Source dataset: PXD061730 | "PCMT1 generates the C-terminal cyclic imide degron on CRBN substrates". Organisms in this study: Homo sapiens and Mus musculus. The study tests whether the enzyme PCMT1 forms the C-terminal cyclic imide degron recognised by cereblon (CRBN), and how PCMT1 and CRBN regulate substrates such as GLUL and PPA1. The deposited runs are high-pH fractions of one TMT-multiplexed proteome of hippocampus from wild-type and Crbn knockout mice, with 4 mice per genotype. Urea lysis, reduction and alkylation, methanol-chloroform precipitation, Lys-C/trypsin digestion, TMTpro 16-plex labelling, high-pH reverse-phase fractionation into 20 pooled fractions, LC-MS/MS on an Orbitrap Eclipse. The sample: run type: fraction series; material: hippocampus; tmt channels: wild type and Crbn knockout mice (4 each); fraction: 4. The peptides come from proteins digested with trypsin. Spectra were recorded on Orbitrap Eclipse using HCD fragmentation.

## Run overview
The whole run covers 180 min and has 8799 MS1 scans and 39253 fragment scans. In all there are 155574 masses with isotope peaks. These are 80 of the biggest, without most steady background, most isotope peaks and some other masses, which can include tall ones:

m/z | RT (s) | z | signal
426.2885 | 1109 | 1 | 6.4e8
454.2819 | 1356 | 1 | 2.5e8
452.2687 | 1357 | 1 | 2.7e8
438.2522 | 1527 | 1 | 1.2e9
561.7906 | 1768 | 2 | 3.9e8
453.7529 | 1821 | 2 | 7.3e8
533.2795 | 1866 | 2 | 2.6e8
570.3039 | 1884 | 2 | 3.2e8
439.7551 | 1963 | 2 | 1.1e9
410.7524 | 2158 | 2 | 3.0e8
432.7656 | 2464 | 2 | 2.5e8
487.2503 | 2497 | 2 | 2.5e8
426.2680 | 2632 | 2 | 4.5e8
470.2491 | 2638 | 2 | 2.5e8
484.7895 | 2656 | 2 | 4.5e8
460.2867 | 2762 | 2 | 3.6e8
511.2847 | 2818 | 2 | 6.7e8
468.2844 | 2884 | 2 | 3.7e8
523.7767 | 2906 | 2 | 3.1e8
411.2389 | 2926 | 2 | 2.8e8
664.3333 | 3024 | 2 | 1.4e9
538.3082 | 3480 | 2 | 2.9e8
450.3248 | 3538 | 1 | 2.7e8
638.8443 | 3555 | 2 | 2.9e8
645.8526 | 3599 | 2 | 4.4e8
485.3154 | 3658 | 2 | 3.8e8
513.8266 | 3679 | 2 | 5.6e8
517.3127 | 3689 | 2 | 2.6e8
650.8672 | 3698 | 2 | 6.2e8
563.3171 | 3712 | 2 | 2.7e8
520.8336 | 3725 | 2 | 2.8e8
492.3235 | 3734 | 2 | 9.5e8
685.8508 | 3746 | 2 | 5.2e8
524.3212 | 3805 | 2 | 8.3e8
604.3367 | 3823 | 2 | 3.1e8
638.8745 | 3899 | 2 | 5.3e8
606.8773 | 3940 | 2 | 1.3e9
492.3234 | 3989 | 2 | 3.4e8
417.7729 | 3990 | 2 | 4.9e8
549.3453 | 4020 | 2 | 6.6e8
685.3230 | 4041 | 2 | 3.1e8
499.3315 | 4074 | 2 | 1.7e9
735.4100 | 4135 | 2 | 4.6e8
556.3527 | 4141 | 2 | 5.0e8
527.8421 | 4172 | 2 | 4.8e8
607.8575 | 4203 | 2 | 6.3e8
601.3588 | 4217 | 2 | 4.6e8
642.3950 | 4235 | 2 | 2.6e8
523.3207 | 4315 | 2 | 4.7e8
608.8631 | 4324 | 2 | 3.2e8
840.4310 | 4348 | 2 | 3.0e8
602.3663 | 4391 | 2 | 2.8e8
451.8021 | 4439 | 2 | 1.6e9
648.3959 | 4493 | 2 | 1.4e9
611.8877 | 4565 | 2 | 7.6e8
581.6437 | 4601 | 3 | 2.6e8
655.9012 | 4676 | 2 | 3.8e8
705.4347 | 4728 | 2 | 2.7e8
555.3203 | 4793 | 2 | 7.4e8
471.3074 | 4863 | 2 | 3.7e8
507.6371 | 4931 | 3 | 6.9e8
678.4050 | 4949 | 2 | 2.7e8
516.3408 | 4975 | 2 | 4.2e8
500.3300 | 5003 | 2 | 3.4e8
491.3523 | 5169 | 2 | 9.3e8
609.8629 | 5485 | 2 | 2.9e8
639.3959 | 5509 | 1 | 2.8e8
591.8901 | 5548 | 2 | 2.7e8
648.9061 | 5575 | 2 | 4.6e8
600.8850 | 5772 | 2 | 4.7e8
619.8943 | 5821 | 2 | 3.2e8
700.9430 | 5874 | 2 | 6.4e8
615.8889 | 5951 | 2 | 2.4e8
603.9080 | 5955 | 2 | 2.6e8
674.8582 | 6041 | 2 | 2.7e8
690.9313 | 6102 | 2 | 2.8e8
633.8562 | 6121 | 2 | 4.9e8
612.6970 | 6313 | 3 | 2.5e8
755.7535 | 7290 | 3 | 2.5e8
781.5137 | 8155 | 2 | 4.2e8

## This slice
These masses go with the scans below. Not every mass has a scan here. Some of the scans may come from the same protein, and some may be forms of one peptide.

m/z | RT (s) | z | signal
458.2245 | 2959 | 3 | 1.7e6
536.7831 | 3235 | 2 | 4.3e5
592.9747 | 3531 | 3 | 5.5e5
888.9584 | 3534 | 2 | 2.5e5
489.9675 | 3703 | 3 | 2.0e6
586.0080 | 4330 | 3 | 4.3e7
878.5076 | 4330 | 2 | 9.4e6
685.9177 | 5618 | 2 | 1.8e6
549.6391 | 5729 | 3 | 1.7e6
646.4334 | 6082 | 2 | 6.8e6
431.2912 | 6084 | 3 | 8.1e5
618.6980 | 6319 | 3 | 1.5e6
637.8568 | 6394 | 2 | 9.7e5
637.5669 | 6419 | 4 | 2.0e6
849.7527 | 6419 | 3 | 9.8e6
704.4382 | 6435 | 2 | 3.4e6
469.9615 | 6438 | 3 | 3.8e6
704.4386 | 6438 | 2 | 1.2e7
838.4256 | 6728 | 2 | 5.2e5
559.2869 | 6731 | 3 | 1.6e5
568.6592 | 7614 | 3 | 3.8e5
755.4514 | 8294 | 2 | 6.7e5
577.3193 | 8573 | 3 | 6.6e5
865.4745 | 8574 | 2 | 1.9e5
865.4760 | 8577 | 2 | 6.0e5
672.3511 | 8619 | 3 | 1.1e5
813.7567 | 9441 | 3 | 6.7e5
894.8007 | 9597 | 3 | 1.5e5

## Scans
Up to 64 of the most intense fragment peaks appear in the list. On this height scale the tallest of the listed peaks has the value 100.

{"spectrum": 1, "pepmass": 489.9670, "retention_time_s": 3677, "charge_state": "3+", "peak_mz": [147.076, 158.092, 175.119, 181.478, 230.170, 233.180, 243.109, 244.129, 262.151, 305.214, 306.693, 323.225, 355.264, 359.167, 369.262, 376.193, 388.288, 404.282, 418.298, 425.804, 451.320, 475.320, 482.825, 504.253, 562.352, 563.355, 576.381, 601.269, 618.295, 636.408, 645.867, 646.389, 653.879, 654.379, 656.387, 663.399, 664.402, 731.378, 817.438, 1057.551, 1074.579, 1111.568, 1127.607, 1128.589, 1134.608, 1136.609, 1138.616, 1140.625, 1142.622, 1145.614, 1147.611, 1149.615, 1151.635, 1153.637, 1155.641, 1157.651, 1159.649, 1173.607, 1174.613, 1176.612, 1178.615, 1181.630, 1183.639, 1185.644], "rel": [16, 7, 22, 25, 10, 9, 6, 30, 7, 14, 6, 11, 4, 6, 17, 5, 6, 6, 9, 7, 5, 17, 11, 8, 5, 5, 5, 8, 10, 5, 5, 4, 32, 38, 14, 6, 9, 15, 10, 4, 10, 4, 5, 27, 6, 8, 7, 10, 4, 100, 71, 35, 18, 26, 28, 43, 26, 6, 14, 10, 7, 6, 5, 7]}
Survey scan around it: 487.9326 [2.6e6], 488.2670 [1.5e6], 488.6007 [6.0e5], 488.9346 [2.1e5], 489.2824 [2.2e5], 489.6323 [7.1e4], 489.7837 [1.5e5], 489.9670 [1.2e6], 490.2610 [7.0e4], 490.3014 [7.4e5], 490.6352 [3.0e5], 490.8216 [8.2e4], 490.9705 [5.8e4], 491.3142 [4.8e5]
Possible identities:
1. (tmtpro)-K(tmtpro)LNQNSR, probability 90%
Protein: Eukaryotic translation initiation factor 3 subunit E (Eif3e, P60229)
Fragment assignments:
m/z 175.119: y1
m/z 369.262: b1^2
m/z 731.378: y6
m/z 305.214: whole tag
m/z 482.825: b3^2
m/z 618.295: y5
m/z 504.253: y4
m/z 601.269: y5-17
m/z 158.092: y1-17
m/z 262.151: y2
m/z 425.804: b2^2
m/z 359.167: y3-17
m/z 376.193: y3

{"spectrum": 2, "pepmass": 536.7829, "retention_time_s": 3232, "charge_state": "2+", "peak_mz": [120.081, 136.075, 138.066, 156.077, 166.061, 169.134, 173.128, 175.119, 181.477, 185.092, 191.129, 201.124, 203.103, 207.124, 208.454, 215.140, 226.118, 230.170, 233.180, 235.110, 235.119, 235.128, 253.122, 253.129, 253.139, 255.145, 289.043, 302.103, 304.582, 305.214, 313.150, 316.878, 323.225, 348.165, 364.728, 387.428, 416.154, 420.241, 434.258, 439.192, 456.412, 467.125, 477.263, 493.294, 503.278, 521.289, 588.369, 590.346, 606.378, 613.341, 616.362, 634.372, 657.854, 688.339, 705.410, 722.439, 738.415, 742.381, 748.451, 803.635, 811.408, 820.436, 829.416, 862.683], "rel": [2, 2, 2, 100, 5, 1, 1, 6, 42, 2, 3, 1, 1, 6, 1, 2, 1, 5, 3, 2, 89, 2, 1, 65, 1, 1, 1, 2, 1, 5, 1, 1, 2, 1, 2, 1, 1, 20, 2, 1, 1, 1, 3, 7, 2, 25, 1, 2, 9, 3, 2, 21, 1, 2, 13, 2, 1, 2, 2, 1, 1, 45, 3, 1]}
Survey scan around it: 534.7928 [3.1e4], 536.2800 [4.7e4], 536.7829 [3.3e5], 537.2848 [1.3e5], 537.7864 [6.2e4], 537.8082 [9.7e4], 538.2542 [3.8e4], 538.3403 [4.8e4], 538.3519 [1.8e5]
Possible identities:
1. (tmtpro)-DTIADPH, probability 98%
Protein: Oxaloacetate tautomerase Fahd2a, mitochondrial (Fahd2a, Q3TC72)
Fragment assignments:
m/z 156.077: y1
m/z 235.119: y2-18
m/z 253.129: y2
m/z 820.436: b5
m/z 521.289: b2
m/z 634.372: b3
m/z 420.241: b1
m/z 705.410: b4
m/z 606.378: a3
m/z 493.294: a2
m/z 305.214: whole tag
m/z 503.278: b2-18
m/z 616.362: b3-18
m/z 138.066: y1-18
m/z 215.140: int(TI)
m/z 439.192: y4

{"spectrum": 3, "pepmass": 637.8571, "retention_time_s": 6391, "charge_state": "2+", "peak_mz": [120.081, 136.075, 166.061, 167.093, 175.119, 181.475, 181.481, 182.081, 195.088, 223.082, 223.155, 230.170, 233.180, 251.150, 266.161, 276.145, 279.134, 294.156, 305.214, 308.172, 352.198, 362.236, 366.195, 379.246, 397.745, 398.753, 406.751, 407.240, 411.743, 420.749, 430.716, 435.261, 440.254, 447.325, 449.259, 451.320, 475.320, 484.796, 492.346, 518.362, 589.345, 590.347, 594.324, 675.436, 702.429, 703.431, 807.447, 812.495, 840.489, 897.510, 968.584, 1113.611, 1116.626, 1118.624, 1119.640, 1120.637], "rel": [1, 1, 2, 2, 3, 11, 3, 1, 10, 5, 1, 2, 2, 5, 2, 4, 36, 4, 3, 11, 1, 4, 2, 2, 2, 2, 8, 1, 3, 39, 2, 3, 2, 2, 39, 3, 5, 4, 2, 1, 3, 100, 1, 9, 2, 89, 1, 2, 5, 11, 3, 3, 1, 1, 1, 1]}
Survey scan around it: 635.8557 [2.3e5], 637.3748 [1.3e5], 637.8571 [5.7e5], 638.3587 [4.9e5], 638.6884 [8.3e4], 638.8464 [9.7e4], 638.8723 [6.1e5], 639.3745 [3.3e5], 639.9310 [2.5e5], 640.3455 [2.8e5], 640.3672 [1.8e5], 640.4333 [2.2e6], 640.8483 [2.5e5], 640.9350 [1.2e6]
Possible identities:
1. (tmtpro)-GIDIHGVPY, probability 99%
Protein: ATP-dependent RNA helicase DDX1 (Ddx1, Q91VR5)
Fragment assignments:
m/z 590.347: b3
m/z 703.431: b4
m/z 449.259: b6^2
m/z 420.749: b5^2
m/z 279.134: y2
m/z 897.510: b6
m/z 308.172: int(IHG)
m/z 195.088: int(HG)
m/z 675.436: a4
m/z 251.150: int(IH)
m/z 840.489: b5
m/z 475.320: b2
m/z 294.156: int(HGV)
m/z 362.236: b1
m/z 411.743: b5-18^2
m/z 305.214: whole tag
m/z 440.254: b6-18^2
m/z 812.495: a5
m/z 447.325: a2
m/z 167.093: int(HG-28)
m/z 407.240: int(IHGV)
m/z 136.075: Imm-Y
m/z 223.155: int(IH-28)
m/z 182.081: y1

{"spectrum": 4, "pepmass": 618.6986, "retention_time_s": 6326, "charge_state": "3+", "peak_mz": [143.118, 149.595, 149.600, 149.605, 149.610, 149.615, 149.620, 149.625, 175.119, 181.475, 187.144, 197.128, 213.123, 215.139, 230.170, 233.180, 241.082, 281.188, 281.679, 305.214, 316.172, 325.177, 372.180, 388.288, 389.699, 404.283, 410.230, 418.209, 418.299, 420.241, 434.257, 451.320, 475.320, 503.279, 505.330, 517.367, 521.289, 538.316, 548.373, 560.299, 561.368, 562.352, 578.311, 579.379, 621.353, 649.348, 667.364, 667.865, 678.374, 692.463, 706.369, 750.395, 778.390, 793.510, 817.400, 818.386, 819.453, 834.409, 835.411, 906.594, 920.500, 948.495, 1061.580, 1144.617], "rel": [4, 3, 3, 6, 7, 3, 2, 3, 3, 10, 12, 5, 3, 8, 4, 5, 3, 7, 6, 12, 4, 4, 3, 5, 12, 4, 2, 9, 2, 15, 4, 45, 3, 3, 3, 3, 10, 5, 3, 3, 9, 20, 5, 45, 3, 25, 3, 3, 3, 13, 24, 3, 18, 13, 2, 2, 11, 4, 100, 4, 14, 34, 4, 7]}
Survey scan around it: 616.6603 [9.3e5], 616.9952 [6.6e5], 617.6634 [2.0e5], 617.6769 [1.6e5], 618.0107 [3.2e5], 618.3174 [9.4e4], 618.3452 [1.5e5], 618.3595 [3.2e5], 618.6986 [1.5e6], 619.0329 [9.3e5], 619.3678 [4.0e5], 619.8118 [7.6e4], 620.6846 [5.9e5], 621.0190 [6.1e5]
Possible identities:
1. (tmtpro)-DTQEGIITIQK(tmtpro), probability 99%
Protein: Cadherin-7 (Cdh7, Q8BM92)
Fragment assignments:
m/z 835.411: b5
m/z 451.320: y1
m/z 579.379: y2
m/z 948.495: b6
m/z 649.348: b3
m/z 562.352: y2-17
m/z 778.390: b4
m/z 420.241: b1
m/z 920.500: a6
m/z 692.463: y3
m/z 793.510: y4
m/z 305.214: whole tag
m/z 187.144: int(IT-28)
m/z 521.289: b2
m/z 561.368: y2-18
m/z 215.139: int(IT)
m/z 1144.617: b8-18
m/z 281.679: y2-17^2
m/z 197.128: int(IT-18)
m/z 1061.580: b7
m/z 906.594: y5
m/z 750.395: a4
m/z 621.353: a3
m/z 503.279: b2-18
m/z 818.386: b5-17
m/z 817.400: b5-18

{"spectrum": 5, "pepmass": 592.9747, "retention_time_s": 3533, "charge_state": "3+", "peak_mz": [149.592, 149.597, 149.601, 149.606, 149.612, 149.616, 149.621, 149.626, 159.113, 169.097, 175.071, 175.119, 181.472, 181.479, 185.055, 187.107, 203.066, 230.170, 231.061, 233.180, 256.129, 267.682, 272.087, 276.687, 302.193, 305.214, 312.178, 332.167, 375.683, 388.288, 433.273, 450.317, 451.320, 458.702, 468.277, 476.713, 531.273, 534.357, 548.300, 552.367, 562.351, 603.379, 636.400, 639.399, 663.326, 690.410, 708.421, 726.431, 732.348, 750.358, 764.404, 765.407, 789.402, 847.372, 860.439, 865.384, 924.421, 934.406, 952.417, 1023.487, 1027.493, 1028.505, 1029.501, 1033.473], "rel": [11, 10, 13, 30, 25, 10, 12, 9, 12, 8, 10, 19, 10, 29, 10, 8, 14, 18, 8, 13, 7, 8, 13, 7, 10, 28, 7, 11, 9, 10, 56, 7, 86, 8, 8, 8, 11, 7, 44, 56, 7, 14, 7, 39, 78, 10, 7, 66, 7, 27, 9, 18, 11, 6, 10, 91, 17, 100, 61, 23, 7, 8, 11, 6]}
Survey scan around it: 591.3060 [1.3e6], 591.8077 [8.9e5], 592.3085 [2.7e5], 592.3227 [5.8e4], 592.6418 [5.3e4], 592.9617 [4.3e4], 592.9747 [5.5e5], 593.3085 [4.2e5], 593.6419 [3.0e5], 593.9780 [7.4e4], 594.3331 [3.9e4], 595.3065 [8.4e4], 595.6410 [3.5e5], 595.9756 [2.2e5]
Possible identities:
1. (tmtpro)-QDDSDSVSSTK(tmtpro), probability 99%
Protein: UPF0489 protein C5orf22 homolog (Q8BGC1)
Fragment assignments:
m/z 934.406: b6-18
m/z 865.384: b5
m/z 451.320: y1
m/z 663.326: b3
m/z 726.431: y4
m/z 952.417: b6
m/z 433.273: b1
m/z 552.367: y2
m/z 548.300: b2
m/z 639.399: y3
m/z 305.214: whole tag
m/z 750.358: b4
m/z 924.421: a6
m/z 203.066: int(DS)
m/z 159.113: int(SV-28)
m/z 531.273: b2-17
m/z 185.055: int(DS-18)
m/z 175.071: int(SS)
m/z 169.097: int(SV-18)
m/z 231.061: int(DD)
m/z 267.682: y2-18^2
m/z 187.107: int(SV)
m/z 534.357: y2-18
m/z 732.348: b4-18
m/z 276.687: y2^2
m/z 708.421: y4-18
m/z 1033.473: b7-18
m/z 847.372: b5-18

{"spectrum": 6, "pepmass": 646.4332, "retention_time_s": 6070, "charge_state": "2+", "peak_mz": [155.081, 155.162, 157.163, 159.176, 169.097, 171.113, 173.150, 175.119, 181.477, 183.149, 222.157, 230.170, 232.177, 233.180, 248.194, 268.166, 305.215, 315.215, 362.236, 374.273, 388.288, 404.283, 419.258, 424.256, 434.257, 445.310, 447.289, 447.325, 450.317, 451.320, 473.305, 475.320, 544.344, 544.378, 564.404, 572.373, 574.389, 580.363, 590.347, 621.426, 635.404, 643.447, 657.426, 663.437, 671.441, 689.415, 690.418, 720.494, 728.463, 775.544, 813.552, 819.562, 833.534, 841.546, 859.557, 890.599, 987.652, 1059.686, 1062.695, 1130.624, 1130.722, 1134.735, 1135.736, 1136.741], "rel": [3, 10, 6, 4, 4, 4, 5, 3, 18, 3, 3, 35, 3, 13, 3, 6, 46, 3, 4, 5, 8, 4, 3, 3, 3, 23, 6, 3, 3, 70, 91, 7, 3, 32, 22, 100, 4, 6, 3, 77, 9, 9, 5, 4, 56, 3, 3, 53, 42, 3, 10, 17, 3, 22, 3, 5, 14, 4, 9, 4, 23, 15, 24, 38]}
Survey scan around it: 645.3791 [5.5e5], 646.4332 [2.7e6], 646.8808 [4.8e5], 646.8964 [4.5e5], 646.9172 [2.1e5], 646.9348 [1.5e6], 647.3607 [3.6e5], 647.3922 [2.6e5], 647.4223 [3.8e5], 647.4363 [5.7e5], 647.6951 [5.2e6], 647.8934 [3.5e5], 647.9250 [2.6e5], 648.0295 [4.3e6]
Possible identities:
1. (tmtpro)-PAVVGIK(tmtpro), probability 99%
Protein: Voltage-dependent calcium channel subunit alpha-2/delta-1 (Cacna2d1, O08532)
Fragment assignments:
m/z 572.373: b3
m/z 473.305: b2
m/z 621.426: y3
m/z 451.320: y1
m/z 671.441: b4
m/z 720.494: y4
m/z 305.215: whole tag
m/z 728.463: b5
m/z 544.378: a3
m/z 445.310: a2
m/z 841.546: b6
m/z 564.404: y2
m/z 819.562: y5
m/z 813.552: a6
m/z 643.447: a4
m/z 890.599: y6
m/z 374.273: a1
m/z 171.113: int(AV)

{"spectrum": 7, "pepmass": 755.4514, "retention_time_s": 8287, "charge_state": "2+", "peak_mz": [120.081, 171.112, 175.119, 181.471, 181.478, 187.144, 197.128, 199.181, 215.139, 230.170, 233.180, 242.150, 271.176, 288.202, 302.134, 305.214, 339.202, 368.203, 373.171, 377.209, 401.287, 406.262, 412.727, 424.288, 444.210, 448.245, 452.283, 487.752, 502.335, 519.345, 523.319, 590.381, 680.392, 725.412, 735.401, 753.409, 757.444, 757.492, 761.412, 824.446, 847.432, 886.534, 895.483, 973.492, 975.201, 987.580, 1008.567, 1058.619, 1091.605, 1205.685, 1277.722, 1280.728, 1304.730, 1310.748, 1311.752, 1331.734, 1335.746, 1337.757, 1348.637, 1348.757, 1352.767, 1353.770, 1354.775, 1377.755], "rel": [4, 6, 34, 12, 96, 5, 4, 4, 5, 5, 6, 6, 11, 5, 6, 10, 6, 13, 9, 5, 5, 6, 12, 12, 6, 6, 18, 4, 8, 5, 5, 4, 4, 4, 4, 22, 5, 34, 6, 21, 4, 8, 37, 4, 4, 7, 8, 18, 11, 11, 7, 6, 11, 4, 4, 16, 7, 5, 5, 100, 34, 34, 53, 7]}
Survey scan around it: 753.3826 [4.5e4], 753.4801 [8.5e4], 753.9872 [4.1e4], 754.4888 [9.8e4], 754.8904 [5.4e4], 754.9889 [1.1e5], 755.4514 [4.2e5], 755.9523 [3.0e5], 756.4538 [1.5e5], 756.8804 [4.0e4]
Possible identities:
1. (tmtpro)-FATEAAITILR, probability 99%
Protein: T-complex protein 1 subunit alpha (Tcp1, P11983)
Fragment assignments:
m/z 895.483: b6
m/z 175.119: y1
m/z 757.492: y7
m/z 753.409: b4
m/z 824.446: b5
m/z 452.283: b1
m/z 1058.619: y10
m/z 424.288: a1
m/z 271.176: y2-17
m/z 1091.605: b8-18
m/z 305.214: whole tag
m/z 373.171: int(ATEA)
m/z 1008.567: b7
m/z 886.534: y8
m/z 502.335: y4
m/z 987.580: y9
m/z 302.134: int(ATE)
m/z 523.319: b2
m/z 401.287: y3
m/z 288.202: y2
m/z 725.412: a4
m/z 120.081: Imm-F
m/z 735.401: b4-18

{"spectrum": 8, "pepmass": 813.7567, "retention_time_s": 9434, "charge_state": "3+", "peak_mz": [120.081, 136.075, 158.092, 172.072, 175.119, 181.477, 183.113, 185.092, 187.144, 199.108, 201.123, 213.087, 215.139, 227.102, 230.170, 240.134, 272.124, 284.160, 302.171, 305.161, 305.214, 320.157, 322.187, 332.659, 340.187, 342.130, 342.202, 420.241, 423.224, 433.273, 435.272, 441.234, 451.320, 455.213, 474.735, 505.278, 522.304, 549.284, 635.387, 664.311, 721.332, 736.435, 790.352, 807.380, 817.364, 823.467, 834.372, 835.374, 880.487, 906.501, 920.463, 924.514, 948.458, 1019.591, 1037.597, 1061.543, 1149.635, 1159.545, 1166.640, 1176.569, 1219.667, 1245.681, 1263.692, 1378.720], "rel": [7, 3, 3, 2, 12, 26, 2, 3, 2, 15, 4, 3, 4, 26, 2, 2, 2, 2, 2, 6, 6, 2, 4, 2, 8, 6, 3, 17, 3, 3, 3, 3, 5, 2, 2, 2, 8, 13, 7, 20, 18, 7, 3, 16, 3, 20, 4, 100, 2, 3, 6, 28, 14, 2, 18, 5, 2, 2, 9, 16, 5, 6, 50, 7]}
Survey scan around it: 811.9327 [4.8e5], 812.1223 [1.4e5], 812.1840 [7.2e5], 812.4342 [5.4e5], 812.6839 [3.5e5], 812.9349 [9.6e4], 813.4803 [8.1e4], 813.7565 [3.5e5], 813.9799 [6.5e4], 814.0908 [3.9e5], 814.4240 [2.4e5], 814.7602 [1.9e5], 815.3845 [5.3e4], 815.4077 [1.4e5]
Possible identities:
1. (tmtpro)-DEDGNILDPELTSTISLFR, probability 99%
Protein: Dedicator of cytokinesis protein 1 (Dock1, Q8BUR4)
Fragment assignments:
m/z 835.374: b5
m/z 1263.692: y11
m/z 924.514: y8
m/z 227.102: int(PE)
m/z 823.467: y7
m/z 664.311: b3
m/z 1037.597: y9
m/z 721.332: b4
m/z 420.241: b1
m/z 807.380: a5
m/z 1176.569: b8
m/z 199.108: int(PE-28)
m/z 948.458: b6
m/z 549.284: b2
m/z 175.119: y1
m/z 1166.640: y10
m/z 522.304: y4
m/z 340.187: int(PEL)
m/z 1378.720: y12
m/z 736.435: y6
m/z 635.387: y5
m/z 120.081: Imm-F
m/z 342.130: int(DPE)
m/z 305.161: y2-17
m/z 920.463: a6
m/z 1245.681: y11-18
m/z 305.214: whole tag
m/z 1061.543: b7
m/z 322.187: y2
m/z 215.139: int(LT)
m/z 201.123: int(IS)
m/z 213.087: int(DP)
m/z 906.501: y8-18
m/z 441.234: int(PELT)
m/z 185.092: int(DP-28)
m/z 817.364: b5-18
m/z 435.272: y3
m/z 158.092: y1-17
m/z 342.202: int(ILD)
m/z 455.213: int(LDPE)
m/z 172.072: int(GN)
m/z 1019.591: y9-18
m/z 183.113: int(IS-18)
m/z 1159.545: b8-17
m/z 187.144: int(LT-28)
m/z 302.171: int(LTS)
m/z 284.160: int(LTS-18)
m/z 505.278: y4-17

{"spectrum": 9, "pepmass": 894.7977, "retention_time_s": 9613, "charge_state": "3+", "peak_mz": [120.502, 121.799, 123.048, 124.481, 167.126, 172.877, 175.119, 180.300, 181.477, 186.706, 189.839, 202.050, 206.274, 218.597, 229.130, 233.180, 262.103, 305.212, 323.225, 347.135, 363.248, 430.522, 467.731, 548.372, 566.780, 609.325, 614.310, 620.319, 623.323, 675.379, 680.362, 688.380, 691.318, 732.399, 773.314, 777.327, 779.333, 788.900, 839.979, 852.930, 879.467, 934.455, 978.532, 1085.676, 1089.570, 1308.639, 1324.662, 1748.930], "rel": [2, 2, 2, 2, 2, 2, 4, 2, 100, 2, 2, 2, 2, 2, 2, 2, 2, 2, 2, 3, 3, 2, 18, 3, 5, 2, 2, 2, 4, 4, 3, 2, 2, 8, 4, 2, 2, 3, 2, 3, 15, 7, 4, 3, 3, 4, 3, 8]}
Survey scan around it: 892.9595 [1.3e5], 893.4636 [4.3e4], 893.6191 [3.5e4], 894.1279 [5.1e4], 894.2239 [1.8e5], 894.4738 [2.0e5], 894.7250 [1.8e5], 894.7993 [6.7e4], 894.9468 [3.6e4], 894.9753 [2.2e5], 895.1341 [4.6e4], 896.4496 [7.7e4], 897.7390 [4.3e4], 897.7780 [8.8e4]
Possible identities:
1. (tmtpro)-NRDEDPTLLW(diox)QVFGSATGLAR, probability 90%
Protein: Voltage-dependent calcium channel subunit alpha-2/delta-1 (Cacna2d1, O08532)
Fragment assignments:
m/z 467.731: b5^2
m/z 879.467: y9
m/z 1748.930: y16
m/z 732.399: y8
m/z 934.455: b5
m/z 566.780: b7^2
m/z 175.119: y1
m/z 623.323: b8^2
m/z 978.532: y10
m/z 675.379: y7
m/z 1324.662: y12
m/z 1089.570: y11-17
m/z 788.900: b10^2
m/z 852.930: b11^2
m/z 229.130: y2-17
m/z 305.212: whole tag

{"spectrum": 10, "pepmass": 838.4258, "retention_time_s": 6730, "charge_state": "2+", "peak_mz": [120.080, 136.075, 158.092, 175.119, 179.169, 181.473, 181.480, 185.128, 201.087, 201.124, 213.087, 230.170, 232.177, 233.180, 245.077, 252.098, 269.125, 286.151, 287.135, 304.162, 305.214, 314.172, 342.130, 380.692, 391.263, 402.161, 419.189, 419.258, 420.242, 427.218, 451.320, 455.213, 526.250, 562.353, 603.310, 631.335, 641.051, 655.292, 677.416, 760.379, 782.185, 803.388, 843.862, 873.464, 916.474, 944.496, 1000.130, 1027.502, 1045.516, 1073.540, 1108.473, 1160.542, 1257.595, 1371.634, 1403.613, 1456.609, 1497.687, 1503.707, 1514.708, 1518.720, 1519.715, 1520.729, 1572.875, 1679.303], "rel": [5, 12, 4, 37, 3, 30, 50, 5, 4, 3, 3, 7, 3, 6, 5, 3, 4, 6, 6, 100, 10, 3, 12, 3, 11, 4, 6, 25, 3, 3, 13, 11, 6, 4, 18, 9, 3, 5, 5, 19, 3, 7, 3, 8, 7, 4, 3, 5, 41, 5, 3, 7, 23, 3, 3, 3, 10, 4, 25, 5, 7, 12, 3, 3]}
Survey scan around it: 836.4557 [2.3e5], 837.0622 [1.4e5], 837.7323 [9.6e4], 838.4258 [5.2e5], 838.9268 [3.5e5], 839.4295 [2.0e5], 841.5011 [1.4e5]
Possible identities:
1. (tmtpro)-NPDELAEALDER, probability 99%
Protein: PDZ domain-containing protein GIPC1 (Gipc1, Q9Z0G0)
Fragment assignments:
m/z 304.162: y2
m/z 1045.516: y9
m/z 175.119: y1
m/z 419.258: b1
m/z 1257.595: y11
m/z 760.379: b4
m/z 603.310: y5
m/z 342.130: int(PDE)
m/z 391.263: a1
m/z 455.213: int(PDEL)
m/z 305.214: whole tag
m/z 631.335: b3
m/z 873.464: b5
m/z 1160.542: y10
m/z 916.474: y8
m/z 803.388: y7
m/z 286.151: y2-18
m/z 287.135: y2-17
m/z 526.250: int(PDELA)
m/z 419.189: y3
m/z 245.077: int(DE)
m/z 1073.540: b7
m/z 185.128: int(LA)
m/z 655.292: int(PDELAE)
m/z 1027.502: y9-18
m/z 402.161: y3-17
m/z 944.496: b6
m/z 158.092: y1-17
m/z 201.087: int(AE)
m/z 213.087: int(PD)
m/z 314.172: int(ELA)

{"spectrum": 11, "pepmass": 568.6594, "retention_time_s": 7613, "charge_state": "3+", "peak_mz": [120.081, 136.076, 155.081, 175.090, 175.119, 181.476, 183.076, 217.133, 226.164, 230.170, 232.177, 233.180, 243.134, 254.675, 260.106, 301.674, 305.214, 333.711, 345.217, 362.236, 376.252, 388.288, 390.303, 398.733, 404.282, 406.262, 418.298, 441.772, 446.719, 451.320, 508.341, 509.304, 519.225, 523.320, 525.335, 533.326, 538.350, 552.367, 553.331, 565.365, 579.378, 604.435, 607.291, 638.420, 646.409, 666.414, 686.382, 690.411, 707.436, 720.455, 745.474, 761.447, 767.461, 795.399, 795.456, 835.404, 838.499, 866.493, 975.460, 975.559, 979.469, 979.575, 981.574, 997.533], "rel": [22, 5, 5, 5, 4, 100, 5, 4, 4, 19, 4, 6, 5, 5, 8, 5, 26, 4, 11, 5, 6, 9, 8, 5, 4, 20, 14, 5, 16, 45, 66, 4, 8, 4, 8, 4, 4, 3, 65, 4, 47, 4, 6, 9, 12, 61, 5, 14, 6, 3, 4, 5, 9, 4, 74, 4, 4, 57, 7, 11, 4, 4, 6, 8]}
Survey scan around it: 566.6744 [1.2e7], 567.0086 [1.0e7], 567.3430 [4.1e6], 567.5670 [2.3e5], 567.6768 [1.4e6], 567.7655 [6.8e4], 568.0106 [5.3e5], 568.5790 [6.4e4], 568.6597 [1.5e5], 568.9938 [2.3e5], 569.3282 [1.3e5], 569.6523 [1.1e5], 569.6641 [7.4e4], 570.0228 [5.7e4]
Possible identities:
1. (tmtpro)-TFLEAMQAGK(tmtpro), probability 99%
Protein: Ankyrin repeat domain-containing protein 63 (Ankrd63, A2ARS0)
Fragment assignments:
m/z 795.456: b4
m/z 508.341: y2
m/z 553.331: b2
m/z 666.414: b3
m/z 866.493: b5
m/z 579.378: y3
m/z 451.320: y1
m/z 305.214: whole tag
m/z 120.081: Imm-F
m/z 406.262: b1
m/z 690.411: y4-17
m/z 638.420: a3
m/z 767.461: a4
m/z 997.533: b6
m/z 525.335: a2
m/z 260.106: int(MQ)
m/z 707.436: y4
m/z 243.134: int(LE)
m/z 254.675: y2^2
m/z 226.164: y1^2
m/z 838.499: a5

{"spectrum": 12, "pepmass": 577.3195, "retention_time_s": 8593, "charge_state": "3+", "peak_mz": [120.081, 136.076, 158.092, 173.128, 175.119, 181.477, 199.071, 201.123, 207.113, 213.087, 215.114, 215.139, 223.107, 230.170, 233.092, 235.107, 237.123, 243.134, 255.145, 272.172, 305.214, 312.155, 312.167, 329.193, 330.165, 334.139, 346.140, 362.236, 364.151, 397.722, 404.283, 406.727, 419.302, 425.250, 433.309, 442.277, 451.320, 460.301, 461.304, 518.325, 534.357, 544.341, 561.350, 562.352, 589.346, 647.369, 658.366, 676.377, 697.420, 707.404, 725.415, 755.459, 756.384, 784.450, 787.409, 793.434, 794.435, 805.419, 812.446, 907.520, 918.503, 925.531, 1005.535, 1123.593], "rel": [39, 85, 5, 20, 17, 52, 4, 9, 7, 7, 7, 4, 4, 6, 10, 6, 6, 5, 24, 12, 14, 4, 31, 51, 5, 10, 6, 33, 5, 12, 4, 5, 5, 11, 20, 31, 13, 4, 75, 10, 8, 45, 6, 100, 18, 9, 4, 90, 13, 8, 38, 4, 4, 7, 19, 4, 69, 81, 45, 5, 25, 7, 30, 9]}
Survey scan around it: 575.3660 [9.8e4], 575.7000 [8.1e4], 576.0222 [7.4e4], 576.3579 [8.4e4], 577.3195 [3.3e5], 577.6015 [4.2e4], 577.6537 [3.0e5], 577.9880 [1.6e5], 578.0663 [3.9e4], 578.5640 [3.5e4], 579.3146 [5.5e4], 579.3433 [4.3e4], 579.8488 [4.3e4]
Possible identities:
1. (tmtpro)-GVTYSLESFLGPR, probability 99%
Protein: Phosphatidylserine decarboxylase proenzyme, mitochondrial (Pisd, Q8BSF4)
Fragment assignments:
m/z 562.352: b3
m/z 676.377: y6
m/z 136.076: Imm-Y
m/z 805.419: y7
m/z 461.304: b2
m/z 794.435: b5-18
m/z 329.193: y3
m/z 544.341: b3-18
m/z 812.446: b5
m/z 120.081: Imm-F
m/z 725.415: b4
m/z 362.236: b1
m/z 442.277: y4
m/z 312.167: y3-17
m/z 1005.535: y9
m/z 918.503: y8
m/z 255.145: y2-17
m/z 433.309: a2
m/z 173.128: int(VT-28)
m/z 787.409: y7-18
m/z 589.346: y5
m/z 175.119: y1
m/z 305.214: whole tag
m/z 697.420: a4
m/z 272.172: y2
m/z 425.250: y4-17
m/z 1123.593: b8-18
m/z 201.123: int(VT)
m/z 707.404: b4-18
m/z 534.357: a3
m/z 207.113: int(SF-28)
m/z 925.531: b6
m/z 784.450: a5
m/z 235.107: int(SF)
m/z 346.140: int(ESF-18)
m/z 330.165: int(SLE)
m/z 158.092: y1-17
m/z 907.520: b6-18
m/z 243.134: int(LE)
m/z 364.151: int(ESF)
m/z 658.366: y6-18
m/z 312.155: int(SLE-18)
m/z 215.139: int(LE-28)

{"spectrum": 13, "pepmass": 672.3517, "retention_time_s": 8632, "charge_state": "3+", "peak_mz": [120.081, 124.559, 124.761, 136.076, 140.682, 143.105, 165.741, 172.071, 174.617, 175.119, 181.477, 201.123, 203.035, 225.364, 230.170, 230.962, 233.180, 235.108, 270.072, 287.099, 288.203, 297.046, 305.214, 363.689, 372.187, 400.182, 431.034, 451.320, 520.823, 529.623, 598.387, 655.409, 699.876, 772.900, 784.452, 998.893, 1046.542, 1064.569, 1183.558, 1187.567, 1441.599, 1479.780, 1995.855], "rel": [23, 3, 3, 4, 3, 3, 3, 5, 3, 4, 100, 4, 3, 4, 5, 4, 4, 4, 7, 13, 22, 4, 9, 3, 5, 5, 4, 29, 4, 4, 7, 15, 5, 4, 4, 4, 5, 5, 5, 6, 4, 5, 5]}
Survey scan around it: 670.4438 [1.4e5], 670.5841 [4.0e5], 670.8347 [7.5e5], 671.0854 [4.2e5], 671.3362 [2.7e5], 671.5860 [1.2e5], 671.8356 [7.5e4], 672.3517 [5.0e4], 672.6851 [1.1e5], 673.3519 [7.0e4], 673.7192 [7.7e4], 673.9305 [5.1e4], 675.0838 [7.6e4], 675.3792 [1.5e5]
Possible identities: none found

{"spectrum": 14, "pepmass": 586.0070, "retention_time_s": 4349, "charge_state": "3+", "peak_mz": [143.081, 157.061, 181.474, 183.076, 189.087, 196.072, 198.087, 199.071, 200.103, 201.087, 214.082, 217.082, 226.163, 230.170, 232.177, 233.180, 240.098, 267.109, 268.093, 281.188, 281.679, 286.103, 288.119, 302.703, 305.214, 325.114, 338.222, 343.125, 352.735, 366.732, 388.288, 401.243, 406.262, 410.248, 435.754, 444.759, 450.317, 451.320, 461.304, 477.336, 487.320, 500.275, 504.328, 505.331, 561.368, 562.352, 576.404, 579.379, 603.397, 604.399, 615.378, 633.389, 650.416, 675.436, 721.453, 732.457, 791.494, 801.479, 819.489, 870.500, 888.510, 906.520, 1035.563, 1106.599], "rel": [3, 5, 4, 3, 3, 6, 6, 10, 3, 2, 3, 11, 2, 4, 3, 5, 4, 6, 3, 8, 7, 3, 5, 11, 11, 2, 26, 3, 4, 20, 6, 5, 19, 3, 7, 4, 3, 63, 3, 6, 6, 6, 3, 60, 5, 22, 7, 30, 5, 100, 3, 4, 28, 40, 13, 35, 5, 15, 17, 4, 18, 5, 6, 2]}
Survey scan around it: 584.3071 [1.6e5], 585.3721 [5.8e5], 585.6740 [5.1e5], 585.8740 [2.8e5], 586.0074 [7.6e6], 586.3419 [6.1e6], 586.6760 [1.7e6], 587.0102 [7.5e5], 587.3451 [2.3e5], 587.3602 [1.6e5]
Possible identities:
1. (tmtpro)-TVVAGSSEAAQK(tmtpro), probability 99%
Protein: Putative hydrolase DDAH2 (Ddah2, Q99LD8)
Fragment assignments:
m/z 604.399: b3
m/z 451.320: y1
m/z 505.331: b2
m/z 675.436: b4
m/z 732.457: b5
m/z 579.379: y2
m/z 650.416: y3
m/z 562.352: y2-17
m/z 406.262: b1
m/z 888.510: b7-18
m/z 819.489: b6
m/z 801.479: b6-18
m/z 721.453: y4
m/z 217.082: int(SE)
m/z 305.214: whole tag
m/z 199.071: int(SE-18)
m/z 576.404: a3
m/z 281.679: y2-17^2
m/z 1035.563: b8
m/z 477.336: a2
m/z 487.320: b2-18
m/z 906.520: b7
m/z 561.368: y2-18
m/z 288.119: int(SEA)
m/z 791.494: a6
m/z 633.389: y3-17
m/z 200.103: int(AQ)
m/z 183.076: int(EA-18)
m/z 189.087: int(SE-28)
m/z 143.081: int(AA)
m/z 1106.599: b9
m/z 201.087: int(EA)
m/z 226.163: y1^2

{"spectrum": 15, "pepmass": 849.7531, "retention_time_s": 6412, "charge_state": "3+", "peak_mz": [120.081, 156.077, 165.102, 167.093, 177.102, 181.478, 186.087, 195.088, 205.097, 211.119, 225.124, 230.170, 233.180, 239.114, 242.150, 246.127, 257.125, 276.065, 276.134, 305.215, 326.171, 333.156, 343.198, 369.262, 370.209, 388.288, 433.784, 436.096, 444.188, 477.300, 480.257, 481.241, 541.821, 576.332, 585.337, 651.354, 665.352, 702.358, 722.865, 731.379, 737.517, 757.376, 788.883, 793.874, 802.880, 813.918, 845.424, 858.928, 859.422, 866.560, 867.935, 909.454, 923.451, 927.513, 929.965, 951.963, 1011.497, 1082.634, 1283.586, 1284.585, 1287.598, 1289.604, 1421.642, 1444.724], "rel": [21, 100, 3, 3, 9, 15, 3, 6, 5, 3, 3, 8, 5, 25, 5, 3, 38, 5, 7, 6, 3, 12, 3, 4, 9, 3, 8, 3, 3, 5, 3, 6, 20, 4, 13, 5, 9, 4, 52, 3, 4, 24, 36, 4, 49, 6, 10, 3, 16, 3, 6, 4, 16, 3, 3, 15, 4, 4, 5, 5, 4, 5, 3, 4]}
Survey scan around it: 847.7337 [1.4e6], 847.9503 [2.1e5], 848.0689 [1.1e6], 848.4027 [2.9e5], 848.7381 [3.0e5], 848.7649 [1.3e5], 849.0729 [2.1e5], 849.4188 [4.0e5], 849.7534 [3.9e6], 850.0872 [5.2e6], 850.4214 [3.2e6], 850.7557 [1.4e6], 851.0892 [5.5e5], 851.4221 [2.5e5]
Possible identities:
1. (tmtpro)-K(tmtpro)ESESC(cam)DC(cam)LQGFQLTH, probability 99%
Protein: Tubulin beta-2A chain (Tubb2a, Q7TMM9) (or a close relative)
Fragment assignments:
m/z 156.077: y1
m/z 722.865: b7^2
m/z 802.880: b8^2
m/z 257.125: y2
m/z 239.114: y2-18
m/z 120.081: Imm-F
m/z 541.821: b4^2
m/z 859.422: b9^2
m/z 923.451: b10^2
m/z 951.963: b11^2
m/z 585.337: b5^2
m/z 333.156: int(QGF)
m/z 665.352: b6^2
m/z 370.209: y3
m/z 177.102: int(GF-28)
m/z 433.784: b2^2
m/z 276.134: int(FQ)
m/z 481.241: y4-17
m/z 305.215: whole tag
m/z 276.065: int(C(cam)D)
m/z 205.097: int(GF)
m/z 242.150: int(LQ)
m/z 477.300: b3^2
m/z 737.517: b1
m/z 702.358: y6
m/z 369.262: b1^2
m/z 576.332: b5-18^2
m/z 1082.634: b4
m/z 793.874: b8-18^2
m/z 1444.724: b7
m/z 480.257: y4-18
m/z 186.087: int(QG)
m/z 436.096: int(C(cam)DC(cam))
m/z 343.198: int(QLT)
m/z 866.560: b2

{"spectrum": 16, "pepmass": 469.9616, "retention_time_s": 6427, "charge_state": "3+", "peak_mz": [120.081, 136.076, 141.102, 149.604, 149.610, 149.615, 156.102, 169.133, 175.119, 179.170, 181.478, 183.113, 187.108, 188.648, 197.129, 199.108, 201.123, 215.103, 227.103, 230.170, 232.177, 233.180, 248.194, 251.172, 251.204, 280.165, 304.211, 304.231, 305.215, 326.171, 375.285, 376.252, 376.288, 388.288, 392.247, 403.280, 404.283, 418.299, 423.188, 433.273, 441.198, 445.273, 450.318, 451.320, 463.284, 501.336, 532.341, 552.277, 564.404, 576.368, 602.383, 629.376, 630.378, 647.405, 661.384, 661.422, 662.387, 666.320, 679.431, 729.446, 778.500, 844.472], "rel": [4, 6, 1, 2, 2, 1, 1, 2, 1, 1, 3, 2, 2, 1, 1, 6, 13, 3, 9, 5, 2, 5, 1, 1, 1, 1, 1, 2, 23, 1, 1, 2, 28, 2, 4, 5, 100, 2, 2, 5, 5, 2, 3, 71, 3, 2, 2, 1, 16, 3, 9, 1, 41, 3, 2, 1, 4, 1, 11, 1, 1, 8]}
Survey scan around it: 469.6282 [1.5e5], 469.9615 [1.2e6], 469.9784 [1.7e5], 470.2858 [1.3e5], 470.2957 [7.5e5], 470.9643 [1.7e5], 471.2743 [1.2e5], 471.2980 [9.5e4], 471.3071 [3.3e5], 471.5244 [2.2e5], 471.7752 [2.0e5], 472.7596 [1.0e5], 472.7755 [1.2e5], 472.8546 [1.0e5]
Possible identities:
1. (tmtpro)-VPEVDIK(tmtpro), probability 99%
Protein: AHNAK nucleoprotein (Ahnak, E9Q616)
Fragment assignments:
m/z 404.283: b1
m/z 451.320: y1
m/z 630.378: b3
m/z 376.288: a1
m/z 305.215: whole tag
m/z 564.404: y2
m/z 679.431: y3
m/z 227.103: int(PE)
m/z 602.383: a3
m/z 844.472: b5
m/z 199.108: int(PE-28)
m/z 441.198: int(PEVD)
m/z 215.103: int(VD)
m/z 445.273: y5-18^2
m/z 187.108: int(VD-28)
m/z 501.336: b2
m/z 729.446: b4
m/z 326.171: int(PEV)
m/z 778.500: y4
m/z 661.422: y3-18

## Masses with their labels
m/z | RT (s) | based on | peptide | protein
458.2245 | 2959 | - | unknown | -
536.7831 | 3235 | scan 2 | (tmtpro)-DTIADPH | Fahd2a
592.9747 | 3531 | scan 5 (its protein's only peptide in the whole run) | (tmtpro)-QDDSDSVSSTK(tmtpro) | UPF0489 protein C5orf22 homolog (Q8BGC1) (rests on one peptide)
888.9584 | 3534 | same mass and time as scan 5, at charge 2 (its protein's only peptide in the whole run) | (tmtpro)-QDDSDSVSSTK(tmtpro) | UPF0489 protein C5orf22 homolog (Q8BGC1) (rests on one peptide)
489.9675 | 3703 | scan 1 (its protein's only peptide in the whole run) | (tmtpro)-K(tmtpro)LNQNSR | Eif3e (rests on one peptide)
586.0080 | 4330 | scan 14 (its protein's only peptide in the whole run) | (tmtpro)-TVVAGSSEAAQK(tmtpro) | Ddah2 (rests on one peptide)
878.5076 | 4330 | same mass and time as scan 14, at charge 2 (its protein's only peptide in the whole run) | (tmtpro)-TVVAGSSEAAQK(tmtpro) | Ddah2 (rests on one peptide)
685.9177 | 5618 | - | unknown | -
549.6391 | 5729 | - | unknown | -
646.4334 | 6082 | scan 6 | (tmtpro)-PAVVGIK(tmtpro) | Cacna2d1
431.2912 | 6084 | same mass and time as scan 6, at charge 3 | (tmtpro)-PAVVGIK(tmtpro) | Cacna2d1
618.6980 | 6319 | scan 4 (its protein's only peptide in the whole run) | (tmtpro)-DTQEGIITIQK(tmtpro) | Cdh7 (rests on one peptide)
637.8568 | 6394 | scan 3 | (tmtpro)-GIDIHGVPY | Ddx1
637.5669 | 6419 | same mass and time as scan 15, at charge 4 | (tmtpro)-K(tmtpro)ESESC(cam)DC(cam)LQGFQLTH | Tubb2a (or a close relative)
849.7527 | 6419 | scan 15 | (tmtpro)-K(tmtpro)ESESC(cam)DC(cam)LQGFQLTH | Tubb2a (or a close relative)
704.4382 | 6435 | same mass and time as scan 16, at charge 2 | (tmtpro)-VPEVDIK(tmtpro) | Ahnak
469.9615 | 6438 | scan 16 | (tmtpro)-VPEVDIK(tmtpro) | Ahnak
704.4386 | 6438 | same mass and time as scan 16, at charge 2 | (tmtpro)-VPEVDIK(tmtpro) | Ahnak
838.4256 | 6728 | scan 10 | (tmtpro)-NPDELAEALDER | Gipc1
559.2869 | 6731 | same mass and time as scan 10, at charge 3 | (tmtpro)-NPDELAEALDER | Gipc1
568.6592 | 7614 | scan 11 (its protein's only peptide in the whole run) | (tmtpro)-TFLEAMQAGK(tmtpro) | Ankrd63 (rests on one peptide)
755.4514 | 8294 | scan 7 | (tmtpro)-FATEAAITILR | Tcp1
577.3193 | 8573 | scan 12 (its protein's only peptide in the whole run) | (tmtpro)-GVTYSLESFLGPR | Pisd (rests on one peptide)
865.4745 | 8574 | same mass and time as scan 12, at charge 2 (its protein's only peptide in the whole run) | (tmtpro)-GVTYSLESFLGPR | Pisd (rests on one peptide)
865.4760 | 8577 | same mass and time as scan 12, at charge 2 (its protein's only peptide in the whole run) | (tmtpro)-GVTYSLESFLGPR | Pisd (rests on one peptide)
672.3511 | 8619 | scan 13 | unknown | -
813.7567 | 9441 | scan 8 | (tmtpro)-DEDGNILDPELTSTISLFR | Dock1
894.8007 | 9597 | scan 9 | (tmtpro)-NRDEDPTLLW(diox)QVFGSATGLAR | Cacna2d1

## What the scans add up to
- Scans 6 and 9: 2 peptides of Voltage-dependent calcium channel subunit alpha-2/delta-1 (Cacna2d1, O08532). These scans cover residues 196-216 and 809-815 of its 1103 residues.